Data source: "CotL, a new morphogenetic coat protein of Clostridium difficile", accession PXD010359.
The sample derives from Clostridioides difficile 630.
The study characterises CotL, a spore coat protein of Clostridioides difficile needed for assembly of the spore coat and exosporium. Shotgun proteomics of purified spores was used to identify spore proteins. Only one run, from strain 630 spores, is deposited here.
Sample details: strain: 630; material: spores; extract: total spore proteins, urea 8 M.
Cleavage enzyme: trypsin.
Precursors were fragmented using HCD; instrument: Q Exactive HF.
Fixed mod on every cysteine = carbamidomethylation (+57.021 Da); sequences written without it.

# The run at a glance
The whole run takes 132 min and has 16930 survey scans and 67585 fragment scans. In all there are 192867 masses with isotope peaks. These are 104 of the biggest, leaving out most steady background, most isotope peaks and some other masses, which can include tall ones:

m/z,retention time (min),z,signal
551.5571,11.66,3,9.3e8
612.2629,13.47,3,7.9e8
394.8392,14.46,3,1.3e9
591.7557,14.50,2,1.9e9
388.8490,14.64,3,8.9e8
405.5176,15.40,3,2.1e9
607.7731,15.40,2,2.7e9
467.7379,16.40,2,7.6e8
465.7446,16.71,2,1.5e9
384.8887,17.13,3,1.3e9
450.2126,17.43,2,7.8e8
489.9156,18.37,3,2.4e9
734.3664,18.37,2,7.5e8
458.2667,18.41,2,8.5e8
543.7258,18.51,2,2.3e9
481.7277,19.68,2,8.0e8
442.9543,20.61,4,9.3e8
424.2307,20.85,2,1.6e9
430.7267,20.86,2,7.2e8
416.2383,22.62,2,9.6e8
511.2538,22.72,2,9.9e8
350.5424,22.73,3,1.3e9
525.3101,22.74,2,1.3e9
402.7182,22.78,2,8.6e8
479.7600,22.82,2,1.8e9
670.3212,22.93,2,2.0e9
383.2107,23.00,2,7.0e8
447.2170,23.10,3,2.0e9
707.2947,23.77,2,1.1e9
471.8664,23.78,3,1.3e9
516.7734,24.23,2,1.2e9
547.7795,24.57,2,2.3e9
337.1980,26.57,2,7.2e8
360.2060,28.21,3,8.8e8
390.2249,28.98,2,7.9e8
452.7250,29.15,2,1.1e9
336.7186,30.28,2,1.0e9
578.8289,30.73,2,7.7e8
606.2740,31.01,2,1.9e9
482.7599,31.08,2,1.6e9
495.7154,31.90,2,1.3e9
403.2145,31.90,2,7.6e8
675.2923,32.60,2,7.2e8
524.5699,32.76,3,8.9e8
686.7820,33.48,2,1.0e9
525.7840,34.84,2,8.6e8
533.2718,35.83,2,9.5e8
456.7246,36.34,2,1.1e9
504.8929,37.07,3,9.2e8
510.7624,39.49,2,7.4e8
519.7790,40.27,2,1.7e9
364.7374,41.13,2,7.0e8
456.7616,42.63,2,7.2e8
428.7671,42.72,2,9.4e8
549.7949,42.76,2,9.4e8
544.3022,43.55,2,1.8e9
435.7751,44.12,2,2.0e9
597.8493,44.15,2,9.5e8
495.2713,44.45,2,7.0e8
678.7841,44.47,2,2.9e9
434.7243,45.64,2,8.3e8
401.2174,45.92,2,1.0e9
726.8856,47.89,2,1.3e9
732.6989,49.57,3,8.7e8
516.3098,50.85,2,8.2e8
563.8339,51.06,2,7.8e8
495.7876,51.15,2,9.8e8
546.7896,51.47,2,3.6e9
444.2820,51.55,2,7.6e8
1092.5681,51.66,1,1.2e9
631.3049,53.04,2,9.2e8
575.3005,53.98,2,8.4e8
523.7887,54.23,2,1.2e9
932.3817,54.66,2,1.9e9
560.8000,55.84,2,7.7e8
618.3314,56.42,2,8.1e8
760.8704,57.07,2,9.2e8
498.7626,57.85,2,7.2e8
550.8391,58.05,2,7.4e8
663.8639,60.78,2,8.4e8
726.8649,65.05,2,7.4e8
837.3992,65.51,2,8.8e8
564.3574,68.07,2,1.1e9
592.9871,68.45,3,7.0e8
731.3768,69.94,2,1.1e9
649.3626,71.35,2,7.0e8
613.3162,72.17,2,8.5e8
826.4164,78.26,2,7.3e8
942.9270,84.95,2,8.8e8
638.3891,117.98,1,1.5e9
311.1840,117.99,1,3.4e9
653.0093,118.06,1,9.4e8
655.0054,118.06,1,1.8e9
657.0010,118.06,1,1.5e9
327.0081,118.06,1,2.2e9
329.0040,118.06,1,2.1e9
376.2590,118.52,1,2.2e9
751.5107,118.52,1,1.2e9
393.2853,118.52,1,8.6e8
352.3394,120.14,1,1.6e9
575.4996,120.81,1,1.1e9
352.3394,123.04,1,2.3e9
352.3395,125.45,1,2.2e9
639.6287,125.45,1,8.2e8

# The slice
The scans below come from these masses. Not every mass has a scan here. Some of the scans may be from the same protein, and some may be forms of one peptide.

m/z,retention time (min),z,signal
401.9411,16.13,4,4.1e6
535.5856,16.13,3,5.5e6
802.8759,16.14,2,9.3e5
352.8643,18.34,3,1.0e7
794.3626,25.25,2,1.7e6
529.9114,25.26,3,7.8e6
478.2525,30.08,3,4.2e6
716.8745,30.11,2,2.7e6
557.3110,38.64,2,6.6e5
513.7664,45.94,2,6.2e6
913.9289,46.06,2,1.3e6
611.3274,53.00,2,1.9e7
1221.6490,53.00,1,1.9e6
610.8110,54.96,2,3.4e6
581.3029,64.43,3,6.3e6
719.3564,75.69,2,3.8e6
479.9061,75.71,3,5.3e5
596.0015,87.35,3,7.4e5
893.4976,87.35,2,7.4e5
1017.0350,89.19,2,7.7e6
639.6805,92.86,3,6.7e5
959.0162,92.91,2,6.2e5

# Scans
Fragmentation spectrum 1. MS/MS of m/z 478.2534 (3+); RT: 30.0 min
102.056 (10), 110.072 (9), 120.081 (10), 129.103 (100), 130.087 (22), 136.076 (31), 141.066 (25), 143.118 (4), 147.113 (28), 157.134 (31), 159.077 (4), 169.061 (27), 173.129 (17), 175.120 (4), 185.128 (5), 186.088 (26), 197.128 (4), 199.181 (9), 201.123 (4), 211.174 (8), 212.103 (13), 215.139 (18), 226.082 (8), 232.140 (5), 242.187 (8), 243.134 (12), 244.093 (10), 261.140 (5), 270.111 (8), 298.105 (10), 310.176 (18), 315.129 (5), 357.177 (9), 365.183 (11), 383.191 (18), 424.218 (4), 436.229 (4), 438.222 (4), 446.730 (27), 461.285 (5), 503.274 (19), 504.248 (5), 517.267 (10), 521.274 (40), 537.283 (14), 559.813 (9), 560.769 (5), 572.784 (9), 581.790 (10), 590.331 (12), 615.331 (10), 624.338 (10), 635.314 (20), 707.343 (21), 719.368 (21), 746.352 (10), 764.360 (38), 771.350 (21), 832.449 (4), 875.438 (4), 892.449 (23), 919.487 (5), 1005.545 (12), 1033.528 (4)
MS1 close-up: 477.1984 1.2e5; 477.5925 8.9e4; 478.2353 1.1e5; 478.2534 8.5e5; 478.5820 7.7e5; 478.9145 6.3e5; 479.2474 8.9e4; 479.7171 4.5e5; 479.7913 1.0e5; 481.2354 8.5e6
Matches:
1) ANELLKENPNYK	0.99
Matched peaks: 102.056 [imm. E], 129.103 [y1-H2O], 130.087 [y1-NH3], 136.076 [imm. Y], 147.113 [y1], 169.061 [b2-NH3], 186.088 [b2], 212.103 [int. NP], 215.139 [int. EL-CO], 226.082 [int. NE-H2O], 242.187 [int. LK], 243.134 [int. EL], 244.093 [int. NE], 261.140 [y4++], 298.105 [b3-NH3], 310.176 [y2], 315.129 [b3], 357.177 [int. NEL], 424.218 [y3], 438.222 [y7-NH3++], 446.730 [y7++], 503.274 [y8++], 504.248 [y4-NH3], 521.274 [y4], 559.813 [y9++], 615.331 [y10-H2O++], 624.338 [y10++], 635.314 [y5], 746.352 [y6-H2O], 764.360 [y6], 875.438 [y7-NH3], 892.449 [y7], 1005.545 [y8]
Probable co-eluting peptide: ASLENSLEETKGR, charge 3, m/z 478.58; its peaks: 159.077 [b2], 175.120 [y1], 232.140 [y2], 461.285 [y4], 590.331 [y5], 719.368 [y6], 832.449 [y7], 919.487 [y8], 1033.528 [y9]

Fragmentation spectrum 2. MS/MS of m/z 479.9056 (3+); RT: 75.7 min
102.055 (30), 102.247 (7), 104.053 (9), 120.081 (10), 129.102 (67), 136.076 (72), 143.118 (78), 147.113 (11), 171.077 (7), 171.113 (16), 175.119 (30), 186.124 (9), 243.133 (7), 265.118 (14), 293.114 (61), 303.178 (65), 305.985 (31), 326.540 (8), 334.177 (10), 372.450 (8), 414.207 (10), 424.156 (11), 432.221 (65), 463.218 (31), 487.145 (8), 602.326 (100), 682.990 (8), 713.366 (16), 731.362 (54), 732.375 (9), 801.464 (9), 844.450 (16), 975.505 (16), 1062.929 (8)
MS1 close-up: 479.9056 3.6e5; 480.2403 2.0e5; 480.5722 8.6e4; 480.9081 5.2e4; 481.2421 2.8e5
Matches:
1) AVYEMLEGLEQR	0.99
Matched peaks: 102.055 [imm. E], 104.053 [imm. M], 136.076 [imm. Y], 143.118 [a2], 171.113 [b2], 175.119 [y1], 243.133 [int. LE], 265.118 [int. YE-CO], 293.114 [int. YE], 303.178 [y2], 334.177 [b3], 414.207 [y3-H2O], 424.156 [int. YEM], 432.221 [y3], 463.218 [b4], 602.326 [y5], 713.366 [y6-H2O], 731.362 [y6], 844.450 [y7], 975.505 [y8]

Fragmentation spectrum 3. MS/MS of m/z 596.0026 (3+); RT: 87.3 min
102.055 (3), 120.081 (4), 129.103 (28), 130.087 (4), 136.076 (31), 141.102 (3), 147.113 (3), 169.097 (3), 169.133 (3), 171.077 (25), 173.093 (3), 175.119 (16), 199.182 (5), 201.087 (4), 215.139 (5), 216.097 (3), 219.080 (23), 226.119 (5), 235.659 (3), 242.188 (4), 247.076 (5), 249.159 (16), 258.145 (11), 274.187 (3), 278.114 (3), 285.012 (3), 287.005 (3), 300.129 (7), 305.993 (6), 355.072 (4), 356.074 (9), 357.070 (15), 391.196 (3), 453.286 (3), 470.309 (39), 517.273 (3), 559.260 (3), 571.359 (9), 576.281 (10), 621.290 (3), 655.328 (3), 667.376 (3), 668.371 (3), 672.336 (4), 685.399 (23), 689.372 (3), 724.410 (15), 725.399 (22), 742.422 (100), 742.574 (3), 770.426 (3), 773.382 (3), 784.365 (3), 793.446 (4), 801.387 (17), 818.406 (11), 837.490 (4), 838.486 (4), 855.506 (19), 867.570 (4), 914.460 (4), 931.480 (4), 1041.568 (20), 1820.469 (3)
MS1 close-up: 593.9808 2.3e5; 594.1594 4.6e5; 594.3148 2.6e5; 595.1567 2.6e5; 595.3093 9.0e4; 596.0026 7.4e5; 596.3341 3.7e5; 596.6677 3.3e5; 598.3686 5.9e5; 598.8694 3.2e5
Matches:
1) LYNNALELIGNTPVVR	0.99
Matched peaks: 102.055 [imm. E], 136.076 [imm. Y], 175.119 [y1], 216.097 [int. NT], 235.659 [y4++], 249.159 [a2], 274.187 [y2], 278.114 [int. YN], 300.129 [int. NNA], 391.196 [b3], 453.286 [y4-NH3], 470.309 [y4], 559.260 [b5-NH3], 571.359 [y5], 576.281 [b5], 668.371 [y6-NH3], 672.336 [b6-NH3], 685.399 [y6], 689.372 [b6], 724.410 [y7-H2O], 725.399 [y7-NH3], 742.422 [y7], 801.387 [b7-NH3], 818.406 [b7], 837.490 [y8-H2O], 838.486 [y8-NH3], 855.506 [y8], 914.460 [b8-NH3], 931.480 [b8]

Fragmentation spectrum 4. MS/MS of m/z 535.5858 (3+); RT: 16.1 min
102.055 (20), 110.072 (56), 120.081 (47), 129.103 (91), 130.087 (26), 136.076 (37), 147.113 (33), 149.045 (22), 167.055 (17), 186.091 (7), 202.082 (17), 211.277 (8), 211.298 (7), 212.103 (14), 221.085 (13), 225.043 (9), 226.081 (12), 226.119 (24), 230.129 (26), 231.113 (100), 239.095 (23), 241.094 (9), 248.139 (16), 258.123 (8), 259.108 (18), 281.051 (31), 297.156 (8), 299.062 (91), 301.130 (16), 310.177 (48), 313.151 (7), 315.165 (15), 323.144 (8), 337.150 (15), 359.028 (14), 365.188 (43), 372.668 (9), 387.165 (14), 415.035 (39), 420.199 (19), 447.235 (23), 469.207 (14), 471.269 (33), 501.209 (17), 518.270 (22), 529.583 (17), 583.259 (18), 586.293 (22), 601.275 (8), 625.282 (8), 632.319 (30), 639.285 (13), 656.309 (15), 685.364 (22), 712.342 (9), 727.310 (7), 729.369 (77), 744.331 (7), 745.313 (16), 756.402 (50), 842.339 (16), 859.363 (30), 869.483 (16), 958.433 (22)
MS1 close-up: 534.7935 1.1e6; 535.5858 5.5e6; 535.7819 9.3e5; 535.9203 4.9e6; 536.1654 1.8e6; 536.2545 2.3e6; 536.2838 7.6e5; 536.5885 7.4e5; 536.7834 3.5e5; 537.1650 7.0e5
Matches:
1) QFENKDNPNAHYK	0.99
Matched peaks: 102.055 [imm. E], 110.072 [imm. H], 120.081 [imm. F], 129.103 [y1-H2O], 130.087 [y1-NH3], 136.076 [imm. Y], 147.113 [y1], 212.103 [int. NP], 248.139 [a2], 258.123 [b2-H2O], 259.108 [b2-NH3], 301.130 [int. HY], 310.177 [y2], 323.144 [int. NAH], 365.188 [y6++], 372.668 [b6-H2O++], 387.165 [b3-H2O], 420.199 [int. PNAH], 447.235 [y3], 501.209 [b4-H2O], 518.270 [y4], 529.583 [prec-H2O+++], 583.259 [int. PNAHY], 632.319 [y5], 639.285 [b11-H2O++], 656.309 [y11-H2O++], 712.342 [y6-NH3], 729.369 [y6], 744.331 [b6-H2O], 745.313 [b6-NH3], 859.363 [b7-NH3], 958.433 [y8]
Probable co-eluting peptide: NSIAVSGTHGK, charge 2, m/z 535.78; its peaks: 202.082 [b2], 315.165 [b3], 586.293 [y6], 685.364 [y7], 756.402 [y8], 869.483 [y9]

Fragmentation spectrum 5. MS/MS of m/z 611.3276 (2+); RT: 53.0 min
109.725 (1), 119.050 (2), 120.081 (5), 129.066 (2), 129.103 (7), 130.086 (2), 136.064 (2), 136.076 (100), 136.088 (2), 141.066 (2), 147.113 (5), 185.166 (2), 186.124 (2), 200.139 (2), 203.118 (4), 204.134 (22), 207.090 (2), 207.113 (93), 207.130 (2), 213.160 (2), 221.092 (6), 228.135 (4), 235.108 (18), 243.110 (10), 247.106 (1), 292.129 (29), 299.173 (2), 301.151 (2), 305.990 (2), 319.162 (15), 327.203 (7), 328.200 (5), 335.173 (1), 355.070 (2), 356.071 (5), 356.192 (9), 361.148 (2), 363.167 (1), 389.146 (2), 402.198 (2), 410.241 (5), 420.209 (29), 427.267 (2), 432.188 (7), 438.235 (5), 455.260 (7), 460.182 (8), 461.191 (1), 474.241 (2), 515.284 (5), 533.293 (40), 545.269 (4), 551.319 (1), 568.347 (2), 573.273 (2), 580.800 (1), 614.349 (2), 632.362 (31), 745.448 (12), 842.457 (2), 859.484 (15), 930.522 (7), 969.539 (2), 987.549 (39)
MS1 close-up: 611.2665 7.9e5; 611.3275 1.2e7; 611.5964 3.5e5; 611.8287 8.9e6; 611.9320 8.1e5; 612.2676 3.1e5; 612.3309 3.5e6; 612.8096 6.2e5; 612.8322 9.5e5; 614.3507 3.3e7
Matches:
1) AYGANLVLTDGK	0.99
Matched peaks: 129.066 [int. GA], 129.103 [y1-H2O], 130.086 [y1-NH3], 136.076 [imm. Y], 147.113 [y1], 185.166 [int. LV-CO], 186.124 [y2-H2O], 200.139 [int. NL-CO], 204.134 [y2], 207.113 [a2], 213.160 [int. LV], 221.092 [int. YG], 228.135 [int. NL], 235.108 [b2], 243.110 [int. GAN], 292.129 [b3], 299.173 [int. ANL], 301.151 [y3-H2O], 319.162 [y3], 327.203 [int. NLV], 335.173 [a4], 356.192 [int. GANL], 363.167 [b4], 402.198 [y4-H2O], 420.209 [y4], 460.182 [b5-NH3], 515.284 [y5-H2O], 533.293 [y5], 573.273 [b6-NH3], 614.349 [y6-H2O], 632.362 [y6], 745.448 [y7], 842.457 [y8-NH3], 859.484 [y8], 930.522 [y9], 969.539 [y10-H2O], 987.549 [y10]

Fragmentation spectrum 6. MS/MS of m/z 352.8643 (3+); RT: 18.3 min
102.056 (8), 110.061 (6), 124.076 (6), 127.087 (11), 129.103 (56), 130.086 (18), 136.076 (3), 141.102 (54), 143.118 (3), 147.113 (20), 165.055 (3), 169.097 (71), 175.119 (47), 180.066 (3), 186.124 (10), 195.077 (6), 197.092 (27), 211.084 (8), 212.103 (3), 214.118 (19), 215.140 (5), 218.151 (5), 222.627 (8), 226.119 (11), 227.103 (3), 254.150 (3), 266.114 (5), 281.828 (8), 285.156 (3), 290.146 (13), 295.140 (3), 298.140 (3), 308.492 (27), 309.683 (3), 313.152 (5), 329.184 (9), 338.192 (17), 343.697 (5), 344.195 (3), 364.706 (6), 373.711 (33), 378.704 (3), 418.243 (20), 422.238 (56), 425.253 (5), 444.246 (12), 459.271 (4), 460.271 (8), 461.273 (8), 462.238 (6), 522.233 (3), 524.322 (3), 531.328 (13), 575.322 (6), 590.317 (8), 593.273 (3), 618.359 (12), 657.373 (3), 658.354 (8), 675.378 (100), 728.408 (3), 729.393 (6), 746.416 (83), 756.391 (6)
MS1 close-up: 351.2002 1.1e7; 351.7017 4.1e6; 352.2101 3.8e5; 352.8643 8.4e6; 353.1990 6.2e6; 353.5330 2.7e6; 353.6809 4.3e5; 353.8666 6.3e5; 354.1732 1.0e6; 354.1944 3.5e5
Matches:
1) VNPAGSIKDR	0.99
Matched peaks: 141.102 [int. PA-CO], 169.097 [int. PA], 175.119 [y1], 186.124 [a2], 197.092 [b2-NH3], 212.103 [int. NP], 214.118 [b2], 226.119 [int. PAG], 281.828 [y8+++], 290.146 [y2], 309.683 [y5++], 313.152 [int. PAGS], 329.184 [y6-H2O++], 338.192 [y6++], 364.706 [y7-H2O++], 373.711 [y7++], 418.243 [y3], 422.238 [y8++], 444.246 [int. SIKD], 531.328 [y4], 618.359 [y5], 657.373 [y6-H2O], 658.354 [y6-NH3], 675.378 [y6], 728.408 [y7-H2O], 729.393 [y7-NH3], 746.416 [y7]

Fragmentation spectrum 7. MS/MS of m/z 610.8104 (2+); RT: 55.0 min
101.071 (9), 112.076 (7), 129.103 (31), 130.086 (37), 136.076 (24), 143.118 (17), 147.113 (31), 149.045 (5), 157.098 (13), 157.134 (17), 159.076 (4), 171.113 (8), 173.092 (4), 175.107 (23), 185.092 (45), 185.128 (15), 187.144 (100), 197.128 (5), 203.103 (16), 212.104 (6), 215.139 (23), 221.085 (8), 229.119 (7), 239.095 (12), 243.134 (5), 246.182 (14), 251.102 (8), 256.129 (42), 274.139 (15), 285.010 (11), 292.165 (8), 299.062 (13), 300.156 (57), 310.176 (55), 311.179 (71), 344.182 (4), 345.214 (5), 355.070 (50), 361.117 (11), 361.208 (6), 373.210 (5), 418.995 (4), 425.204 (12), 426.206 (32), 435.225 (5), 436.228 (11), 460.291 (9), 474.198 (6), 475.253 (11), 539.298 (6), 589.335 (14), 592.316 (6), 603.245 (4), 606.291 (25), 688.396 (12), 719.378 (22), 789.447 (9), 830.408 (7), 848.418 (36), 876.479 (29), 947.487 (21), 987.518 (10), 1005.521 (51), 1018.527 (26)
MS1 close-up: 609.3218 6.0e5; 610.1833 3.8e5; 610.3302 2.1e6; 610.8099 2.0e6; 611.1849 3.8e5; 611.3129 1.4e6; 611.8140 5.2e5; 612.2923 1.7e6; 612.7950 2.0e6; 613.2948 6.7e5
Matches:
1) TTAVEIMNDVK	0.99
Matched peaks: 129.103 [y1-H2O], 130.086 [y1-NH3], 147.113 [y1], 175.107 [a2], 185.092 [b2-H2O], 203.103 [b2], 246.182 [y2], 256.129 [b3-H2O], 274.139 [b3], 300.156 [int. AVE], 344.182 [y3-NH3], 345.214 [a4], 361.117 [int. MND], 361.208 [y3], 373.210 [b4], 475.253 [y4], 606.291 [y5], 719.378 [y6], 830.408 [y7-H2O], 848.418 [y7], 947.487 [y8], 1018.527 [y9]
Probable co-eluting peptide: TIESTVETAIR, charge 2, m/z 610.33; its peaks: 215.139 [b2], 460.291 [y4], 589.335 [y5], 688.396 [y6], 789.447 [y7], 876.479 [y8], 1005.521 [y9]

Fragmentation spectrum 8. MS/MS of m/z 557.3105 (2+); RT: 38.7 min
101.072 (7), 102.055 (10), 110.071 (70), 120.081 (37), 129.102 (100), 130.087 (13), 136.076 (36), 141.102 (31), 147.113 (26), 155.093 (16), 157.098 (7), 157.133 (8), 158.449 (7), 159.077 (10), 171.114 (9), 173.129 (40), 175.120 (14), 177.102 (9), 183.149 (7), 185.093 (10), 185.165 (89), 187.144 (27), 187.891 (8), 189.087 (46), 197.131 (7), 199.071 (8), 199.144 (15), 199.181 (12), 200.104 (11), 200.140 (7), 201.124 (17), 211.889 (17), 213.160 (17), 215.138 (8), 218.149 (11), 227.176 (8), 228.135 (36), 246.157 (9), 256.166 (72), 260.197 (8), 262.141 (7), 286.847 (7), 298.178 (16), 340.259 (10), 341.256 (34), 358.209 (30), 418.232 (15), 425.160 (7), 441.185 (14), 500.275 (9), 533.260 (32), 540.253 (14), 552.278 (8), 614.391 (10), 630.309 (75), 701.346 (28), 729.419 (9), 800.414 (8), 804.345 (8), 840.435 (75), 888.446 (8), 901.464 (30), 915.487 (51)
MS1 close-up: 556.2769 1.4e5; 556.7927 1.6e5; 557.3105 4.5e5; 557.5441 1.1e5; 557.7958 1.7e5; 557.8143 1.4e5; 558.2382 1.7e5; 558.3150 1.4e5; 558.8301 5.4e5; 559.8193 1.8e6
Matches:
1) IVTVAPDGVDK	0.99
Matched peaks: 129.102 [y1-H2O], 130.087 [y1-NH3], 147.113 [y1], 185.165 [a2], 213.160 [b2], 262.141 [y2], 418.232 [y4], 533.260 [y5], 630.309 [y6], 701.346 [y7], 800.414 [y8], 901.464 [y9]

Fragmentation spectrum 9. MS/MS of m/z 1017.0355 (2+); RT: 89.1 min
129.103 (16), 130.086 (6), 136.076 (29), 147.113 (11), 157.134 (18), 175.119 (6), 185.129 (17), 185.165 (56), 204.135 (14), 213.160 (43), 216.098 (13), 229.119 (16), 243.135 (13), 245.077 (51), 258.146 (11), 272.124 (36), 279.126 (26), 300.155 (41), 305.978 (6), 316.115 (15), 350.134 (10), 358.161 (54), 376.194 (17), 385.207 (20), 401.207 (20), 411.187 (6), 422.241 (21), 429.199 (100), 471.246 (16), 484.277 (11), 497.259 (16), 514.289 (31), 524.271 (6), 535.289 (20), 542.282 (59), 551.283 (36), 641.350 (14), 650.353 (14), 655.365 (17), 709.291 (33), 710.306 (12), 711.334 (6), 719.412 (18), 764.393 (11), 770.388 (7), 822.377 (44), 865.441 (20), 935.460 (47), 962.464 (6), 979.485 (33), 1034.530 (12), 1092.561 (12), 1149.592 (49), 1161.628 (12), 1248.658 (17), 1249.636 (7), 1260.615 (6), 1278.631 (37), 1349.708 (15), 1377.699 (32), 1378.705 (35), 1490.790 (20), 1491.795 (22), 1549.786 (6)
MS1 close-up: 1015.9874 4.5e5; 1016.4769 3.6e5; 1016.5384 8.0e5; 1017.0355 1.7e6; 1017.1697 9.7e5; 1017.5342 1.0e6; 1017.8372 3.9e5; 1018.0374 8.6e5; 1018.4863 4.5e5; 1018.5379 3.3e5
Matches:
1) GDVLVEATSGNTGIALSMIGK	0.90
Matched peaks: 129.103 [y1-H2O], 130.086 [y1-NH3], 147.113 [y1], 204.135 [y2], 272.124 [b3], 385.207 [b4], 484.277 [b5], 535.289 [y5], 719.412 [y7], 1161.628 [y12], 1248.658 [y13], 1349.708 [y14], 1549.786 [y16]
Probable co-eluting peptide: ALDEIIVEGINTNVEFQK, charge 2, m/z 1016.53; its peaks: 185.129 [b2], 300.155 [b3], 422.241 [y3], 429.199 [b4], 542.282 [b5], 551.283 [y4], 650.353 [y5], 655.365 [b6], 764.393 [y6], 865.441 [y7], 979.485 [y8], 1092.561 [y9], 1149.592 [y10], 1278.631 [y11], 1377.699 [y12], 1490.790 [y13]

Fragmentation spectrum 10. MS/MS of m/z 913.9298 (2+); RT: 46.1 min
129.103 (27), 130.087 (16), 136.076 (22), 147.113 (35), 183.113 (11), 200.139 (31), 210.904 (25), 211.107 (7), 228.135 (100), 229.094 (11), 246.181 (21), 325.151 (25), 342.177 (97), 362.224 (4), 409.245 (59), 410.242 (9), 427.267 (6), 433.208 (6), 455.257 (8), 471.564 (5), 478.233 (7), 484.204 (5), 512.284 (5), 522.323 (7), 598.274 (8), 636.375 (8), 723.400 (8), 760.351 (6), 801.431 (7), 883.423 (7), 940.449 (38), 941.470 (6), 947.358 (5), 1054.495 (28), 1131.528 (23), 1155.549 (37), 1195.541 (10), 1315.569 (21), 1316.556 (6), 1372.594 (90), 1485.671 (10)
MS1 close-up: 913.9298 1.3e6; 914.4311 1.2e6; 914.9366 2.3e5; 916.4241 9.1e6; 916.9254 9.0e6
Matches:
1) LNNLGCTNGCSNIYVK	0.99
Matched peaks: 129.103 [y1-H2O], 130.087 [y1-NH3], 136.076 [imm. Y], 147.113 [y1], 200.139 [a2], 211.107 [b2-NH3], 228.135 [b2], 229.094 [int. NN], 246.181 [y2], 325.151 [b3-NH3], 342.177 [b3], 409.245 [y3], 427.267 [a4], 455.257 [b4], 512.284 [b5], 522.323 [y4], 636.375 [y5], 723.400 [y6], 883.423 [y7], 940.449 [y8], 1054.495 [y9], 1155.549 [y10], 1315.569 [y11], 1372.594 [y12], 1485.671 [y13]

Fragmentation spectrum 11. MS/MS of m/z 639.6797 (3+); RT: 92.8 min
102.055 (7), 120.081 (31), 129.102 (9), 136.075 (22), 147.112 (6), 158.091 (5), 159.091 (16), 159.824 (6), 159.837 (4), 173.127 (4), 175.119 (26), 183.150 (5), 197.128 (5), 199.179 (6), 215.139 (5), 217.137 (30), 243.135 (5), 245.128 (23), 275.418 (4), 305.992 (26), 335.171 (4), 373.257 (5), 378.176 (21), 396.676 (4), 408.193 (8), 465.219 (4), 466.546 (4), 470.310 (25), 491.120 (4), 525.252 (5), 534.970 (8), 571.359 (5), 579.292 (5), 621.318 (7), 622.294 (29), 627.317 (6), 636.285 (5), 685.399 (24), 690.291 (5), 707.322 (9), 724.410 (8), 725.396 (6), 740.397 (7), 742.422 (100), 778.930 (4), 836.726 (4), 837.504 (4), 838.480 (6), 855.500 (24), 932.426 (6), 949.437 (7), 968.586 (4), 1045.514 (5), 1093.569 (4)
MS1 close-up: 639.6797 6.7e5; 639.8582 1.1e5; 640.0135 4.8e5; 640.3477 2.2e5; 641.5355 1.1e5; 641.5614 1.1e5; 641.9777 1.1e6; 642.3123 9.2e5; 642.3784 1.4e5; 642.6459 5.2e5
Relative to scan 3, this peptide measures about 131.03 Da heavier. Shared peaks include that scan's y1, y4, y5, y6, y7 and y8. Moved by the same mass: scan 3's b5 to 707.322 (b6 here), b7 to 949.437 (b8 here).
Matches:
1) MLYNNALELIGNTPVVR	0.99
Matched peaks: 102.055 [imm. E], 136.075 [imm. Y], 158.091 [y1-NH3], 175.119 [y1], 197.128 [int. PV], 215.139 [int. LE-CO], 217.137 [a2], 243.135 [int. LE], 245.128 [b2], 373.257 [y3], 408.193 [b3], 470.310 [y4], 571.359 [y5], 636.285 [b5], 685.399 [y6], 690.291 [b6-NH3], 707.322 [b6], 724.410 [y7-H2O], 725.396 [y7-NH3], 742.422 [y7], 837.504 [y8-H2O], 838.480 [y8-NH3], 855.500 [y8], 932.426 [b8-NH3], 949.437 [b8], 968.586 [y9], 1045.514 [b9-NH3]

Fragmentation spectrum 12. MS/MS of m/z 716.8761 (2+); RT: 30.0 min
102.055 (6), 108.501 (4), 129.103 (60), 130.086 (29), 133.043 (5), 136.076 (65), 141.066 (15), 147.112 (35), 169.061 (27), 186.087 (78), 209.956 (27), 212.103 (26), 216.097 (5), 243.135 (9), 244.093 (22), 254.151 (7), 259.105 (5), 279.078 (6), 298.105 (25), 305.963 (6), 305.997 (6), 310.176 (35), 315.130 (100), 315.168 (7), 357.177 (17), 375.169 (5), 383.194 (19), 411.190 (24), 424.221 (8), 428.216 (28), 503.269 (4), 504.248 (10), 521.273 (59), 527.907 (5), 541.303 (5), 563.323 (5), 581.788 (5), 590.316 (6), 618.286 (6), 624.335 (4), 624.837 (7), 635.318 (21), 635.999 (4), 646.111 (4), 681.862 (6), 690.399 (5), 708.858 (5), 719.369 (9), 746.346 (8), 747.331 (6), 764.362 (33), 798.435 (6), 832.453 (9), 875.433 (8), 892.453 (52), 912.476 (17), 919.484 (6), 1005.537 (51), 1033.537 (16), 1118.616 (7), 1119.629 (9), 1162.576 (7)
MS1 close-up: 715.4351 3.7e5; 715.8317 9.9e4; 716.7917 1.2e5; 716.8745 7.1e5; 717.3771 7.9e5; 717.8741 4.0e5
Same neutral mass as scan 1, in a different charge state and at about the same time. Shared peaks include scan 1's y3, y4, y5, y6, y7, y8, y8++ and y10++.
Matches:
1) ANELLKENPNYK	0.99
Matched peaks: 102.055 [imm. E], 129.103 [y1-H2O], 130.086 [y1-NH3], 136.076 [imm. Y], 147.112 [y1], 169.061 [b2-NH3], 186.087 [b2], 212.103 [int. NP], 216.097 [int. NE-CO], 243.135 [int. EL], 244.093 [int. NE], 298.105 [b3-NH3], 310.176 [y2], 315.130 [b3], 357.177 [int. NEL], 375.169 [int. PNY], 411.190 [b4-NH3], 424.221 [y3], 428.216 [b4], 503.269 [y8++], 504.248 [y4-NH3], 521.273 [y4], 541.303 [b5], 618.286 [y5-NH3], 624.335 [y10++], 635.318 [y5], 746.346 [y6-H2O], 747.331 [y6-NH3], 764.362 [y6], 798.435 [b7], 875.433 [y7-NH3], 892.453 [y7], 912.476 [b8], 1005.537 [y8], 1118.616 [y9], 1119.629 [y9 M+1]
Probable co-eluting peptide: ASLENSLEETKGR, charge 2, m/z 717.37; its peaks: 719.369 [y6], 832.453 [y7], 919.484 [y8], 1162.576 [y10]

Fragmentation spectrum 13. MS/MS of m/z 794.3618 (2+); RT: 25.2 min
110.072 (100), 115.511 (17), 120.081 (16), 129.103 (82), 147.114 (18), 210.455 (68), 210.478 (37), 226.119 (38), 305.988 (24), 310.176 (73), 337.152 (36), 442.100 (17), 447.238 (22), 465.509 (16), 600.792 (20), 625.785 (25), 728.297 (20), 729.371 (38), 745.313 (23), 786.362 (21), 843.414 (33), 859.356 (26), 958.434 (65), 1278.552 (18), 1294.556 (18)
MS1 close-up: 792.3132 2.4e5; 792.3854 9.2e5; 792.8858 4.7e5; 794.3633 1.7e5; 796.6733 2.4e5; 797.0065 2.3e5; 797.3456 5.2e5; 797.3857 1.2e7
Against scan 4, the neutral mass is about 17.03 Da lighter. Shared peaks include that scan's y1, y2, y3, y6 and y8.
Matches:
1) [Gln->pyro-Glu]-QFENKDNPNAHYK	0.99
Matched peaks: 110.072 [imm. H], 120.081 [imm. F], 129.103 [y1-H2O], 147.114 [y1], 310.176 [y2], 447.238 [y3], 600.792 [y10++], 728.297 [b6-NH3], 729.371 [y6], 745.313 [b6], 843.414 [y7], 859.356 [b7], 958.434 [y8], 1278.552 [b11]

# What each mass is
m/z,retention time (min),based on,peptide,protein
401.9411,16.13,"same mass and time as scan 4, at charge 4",QFENKDNPNAHYK,cysK
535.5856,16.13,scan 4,QFENKDNPNAHYK,cysK
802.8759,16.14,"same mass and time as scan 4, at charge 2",QFENKDNPNAHYK,cysK
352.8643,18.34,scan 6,VNPAGSIKDR,cysK
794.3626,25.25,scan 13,[Gln->pyro-Glu]-QFENKDNPNAHYK,cysK
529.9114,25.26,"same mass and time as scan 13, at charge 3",[Gln->pyro-Glu]-QFENKDNPNAHYK,cysK
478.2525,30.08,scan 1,ANELLKENPNYK,cysK
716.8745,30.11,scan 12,ANELLKENPNYK,cysK
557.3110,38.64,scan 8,IVTVAPDGVDK,cysK
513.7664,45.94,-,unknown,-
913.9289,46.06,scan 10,LNNLGCTNGCSNIYVK,cysK
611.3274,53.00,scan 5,AYGANLVLTDGK,cysK
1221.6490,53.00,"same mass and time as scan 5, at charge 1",AYGANLVLTDGK,cysK
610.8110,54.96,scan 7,TTAVEIMNDVK,cysK
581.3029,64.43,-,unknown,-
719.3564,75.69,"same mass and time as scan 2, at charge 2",AVYEMLEGLEQR,cysK
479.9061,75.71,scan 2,AVYEMLEGLEQR,cysK
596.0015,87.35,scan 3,LYNNALELIGNTPVVR,cysK
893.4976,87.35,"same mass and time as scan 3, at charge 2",LYNNALELIGNTPVVR,cysK
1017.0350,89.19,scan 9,GDVLVEATSGNTGIALSMIGK,cysK
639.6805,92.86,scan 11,MLYNNALELIGNTPVVR,cysK
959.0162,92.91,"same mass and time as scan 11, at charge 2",MLYNNALELIGNTPVVR,cysK

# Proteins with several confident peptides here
- Scans 1, 2, 3, 4, 5, 6, 7, 8, 9, 10, 11, 12 and 13: 11 peptides of Cysteine synthase (cysK, Q186F0). These scans cover residues 1-33, 37-58, 64-84, 108-119, 129-140, 144-167 and 285-295 of its 302 residues.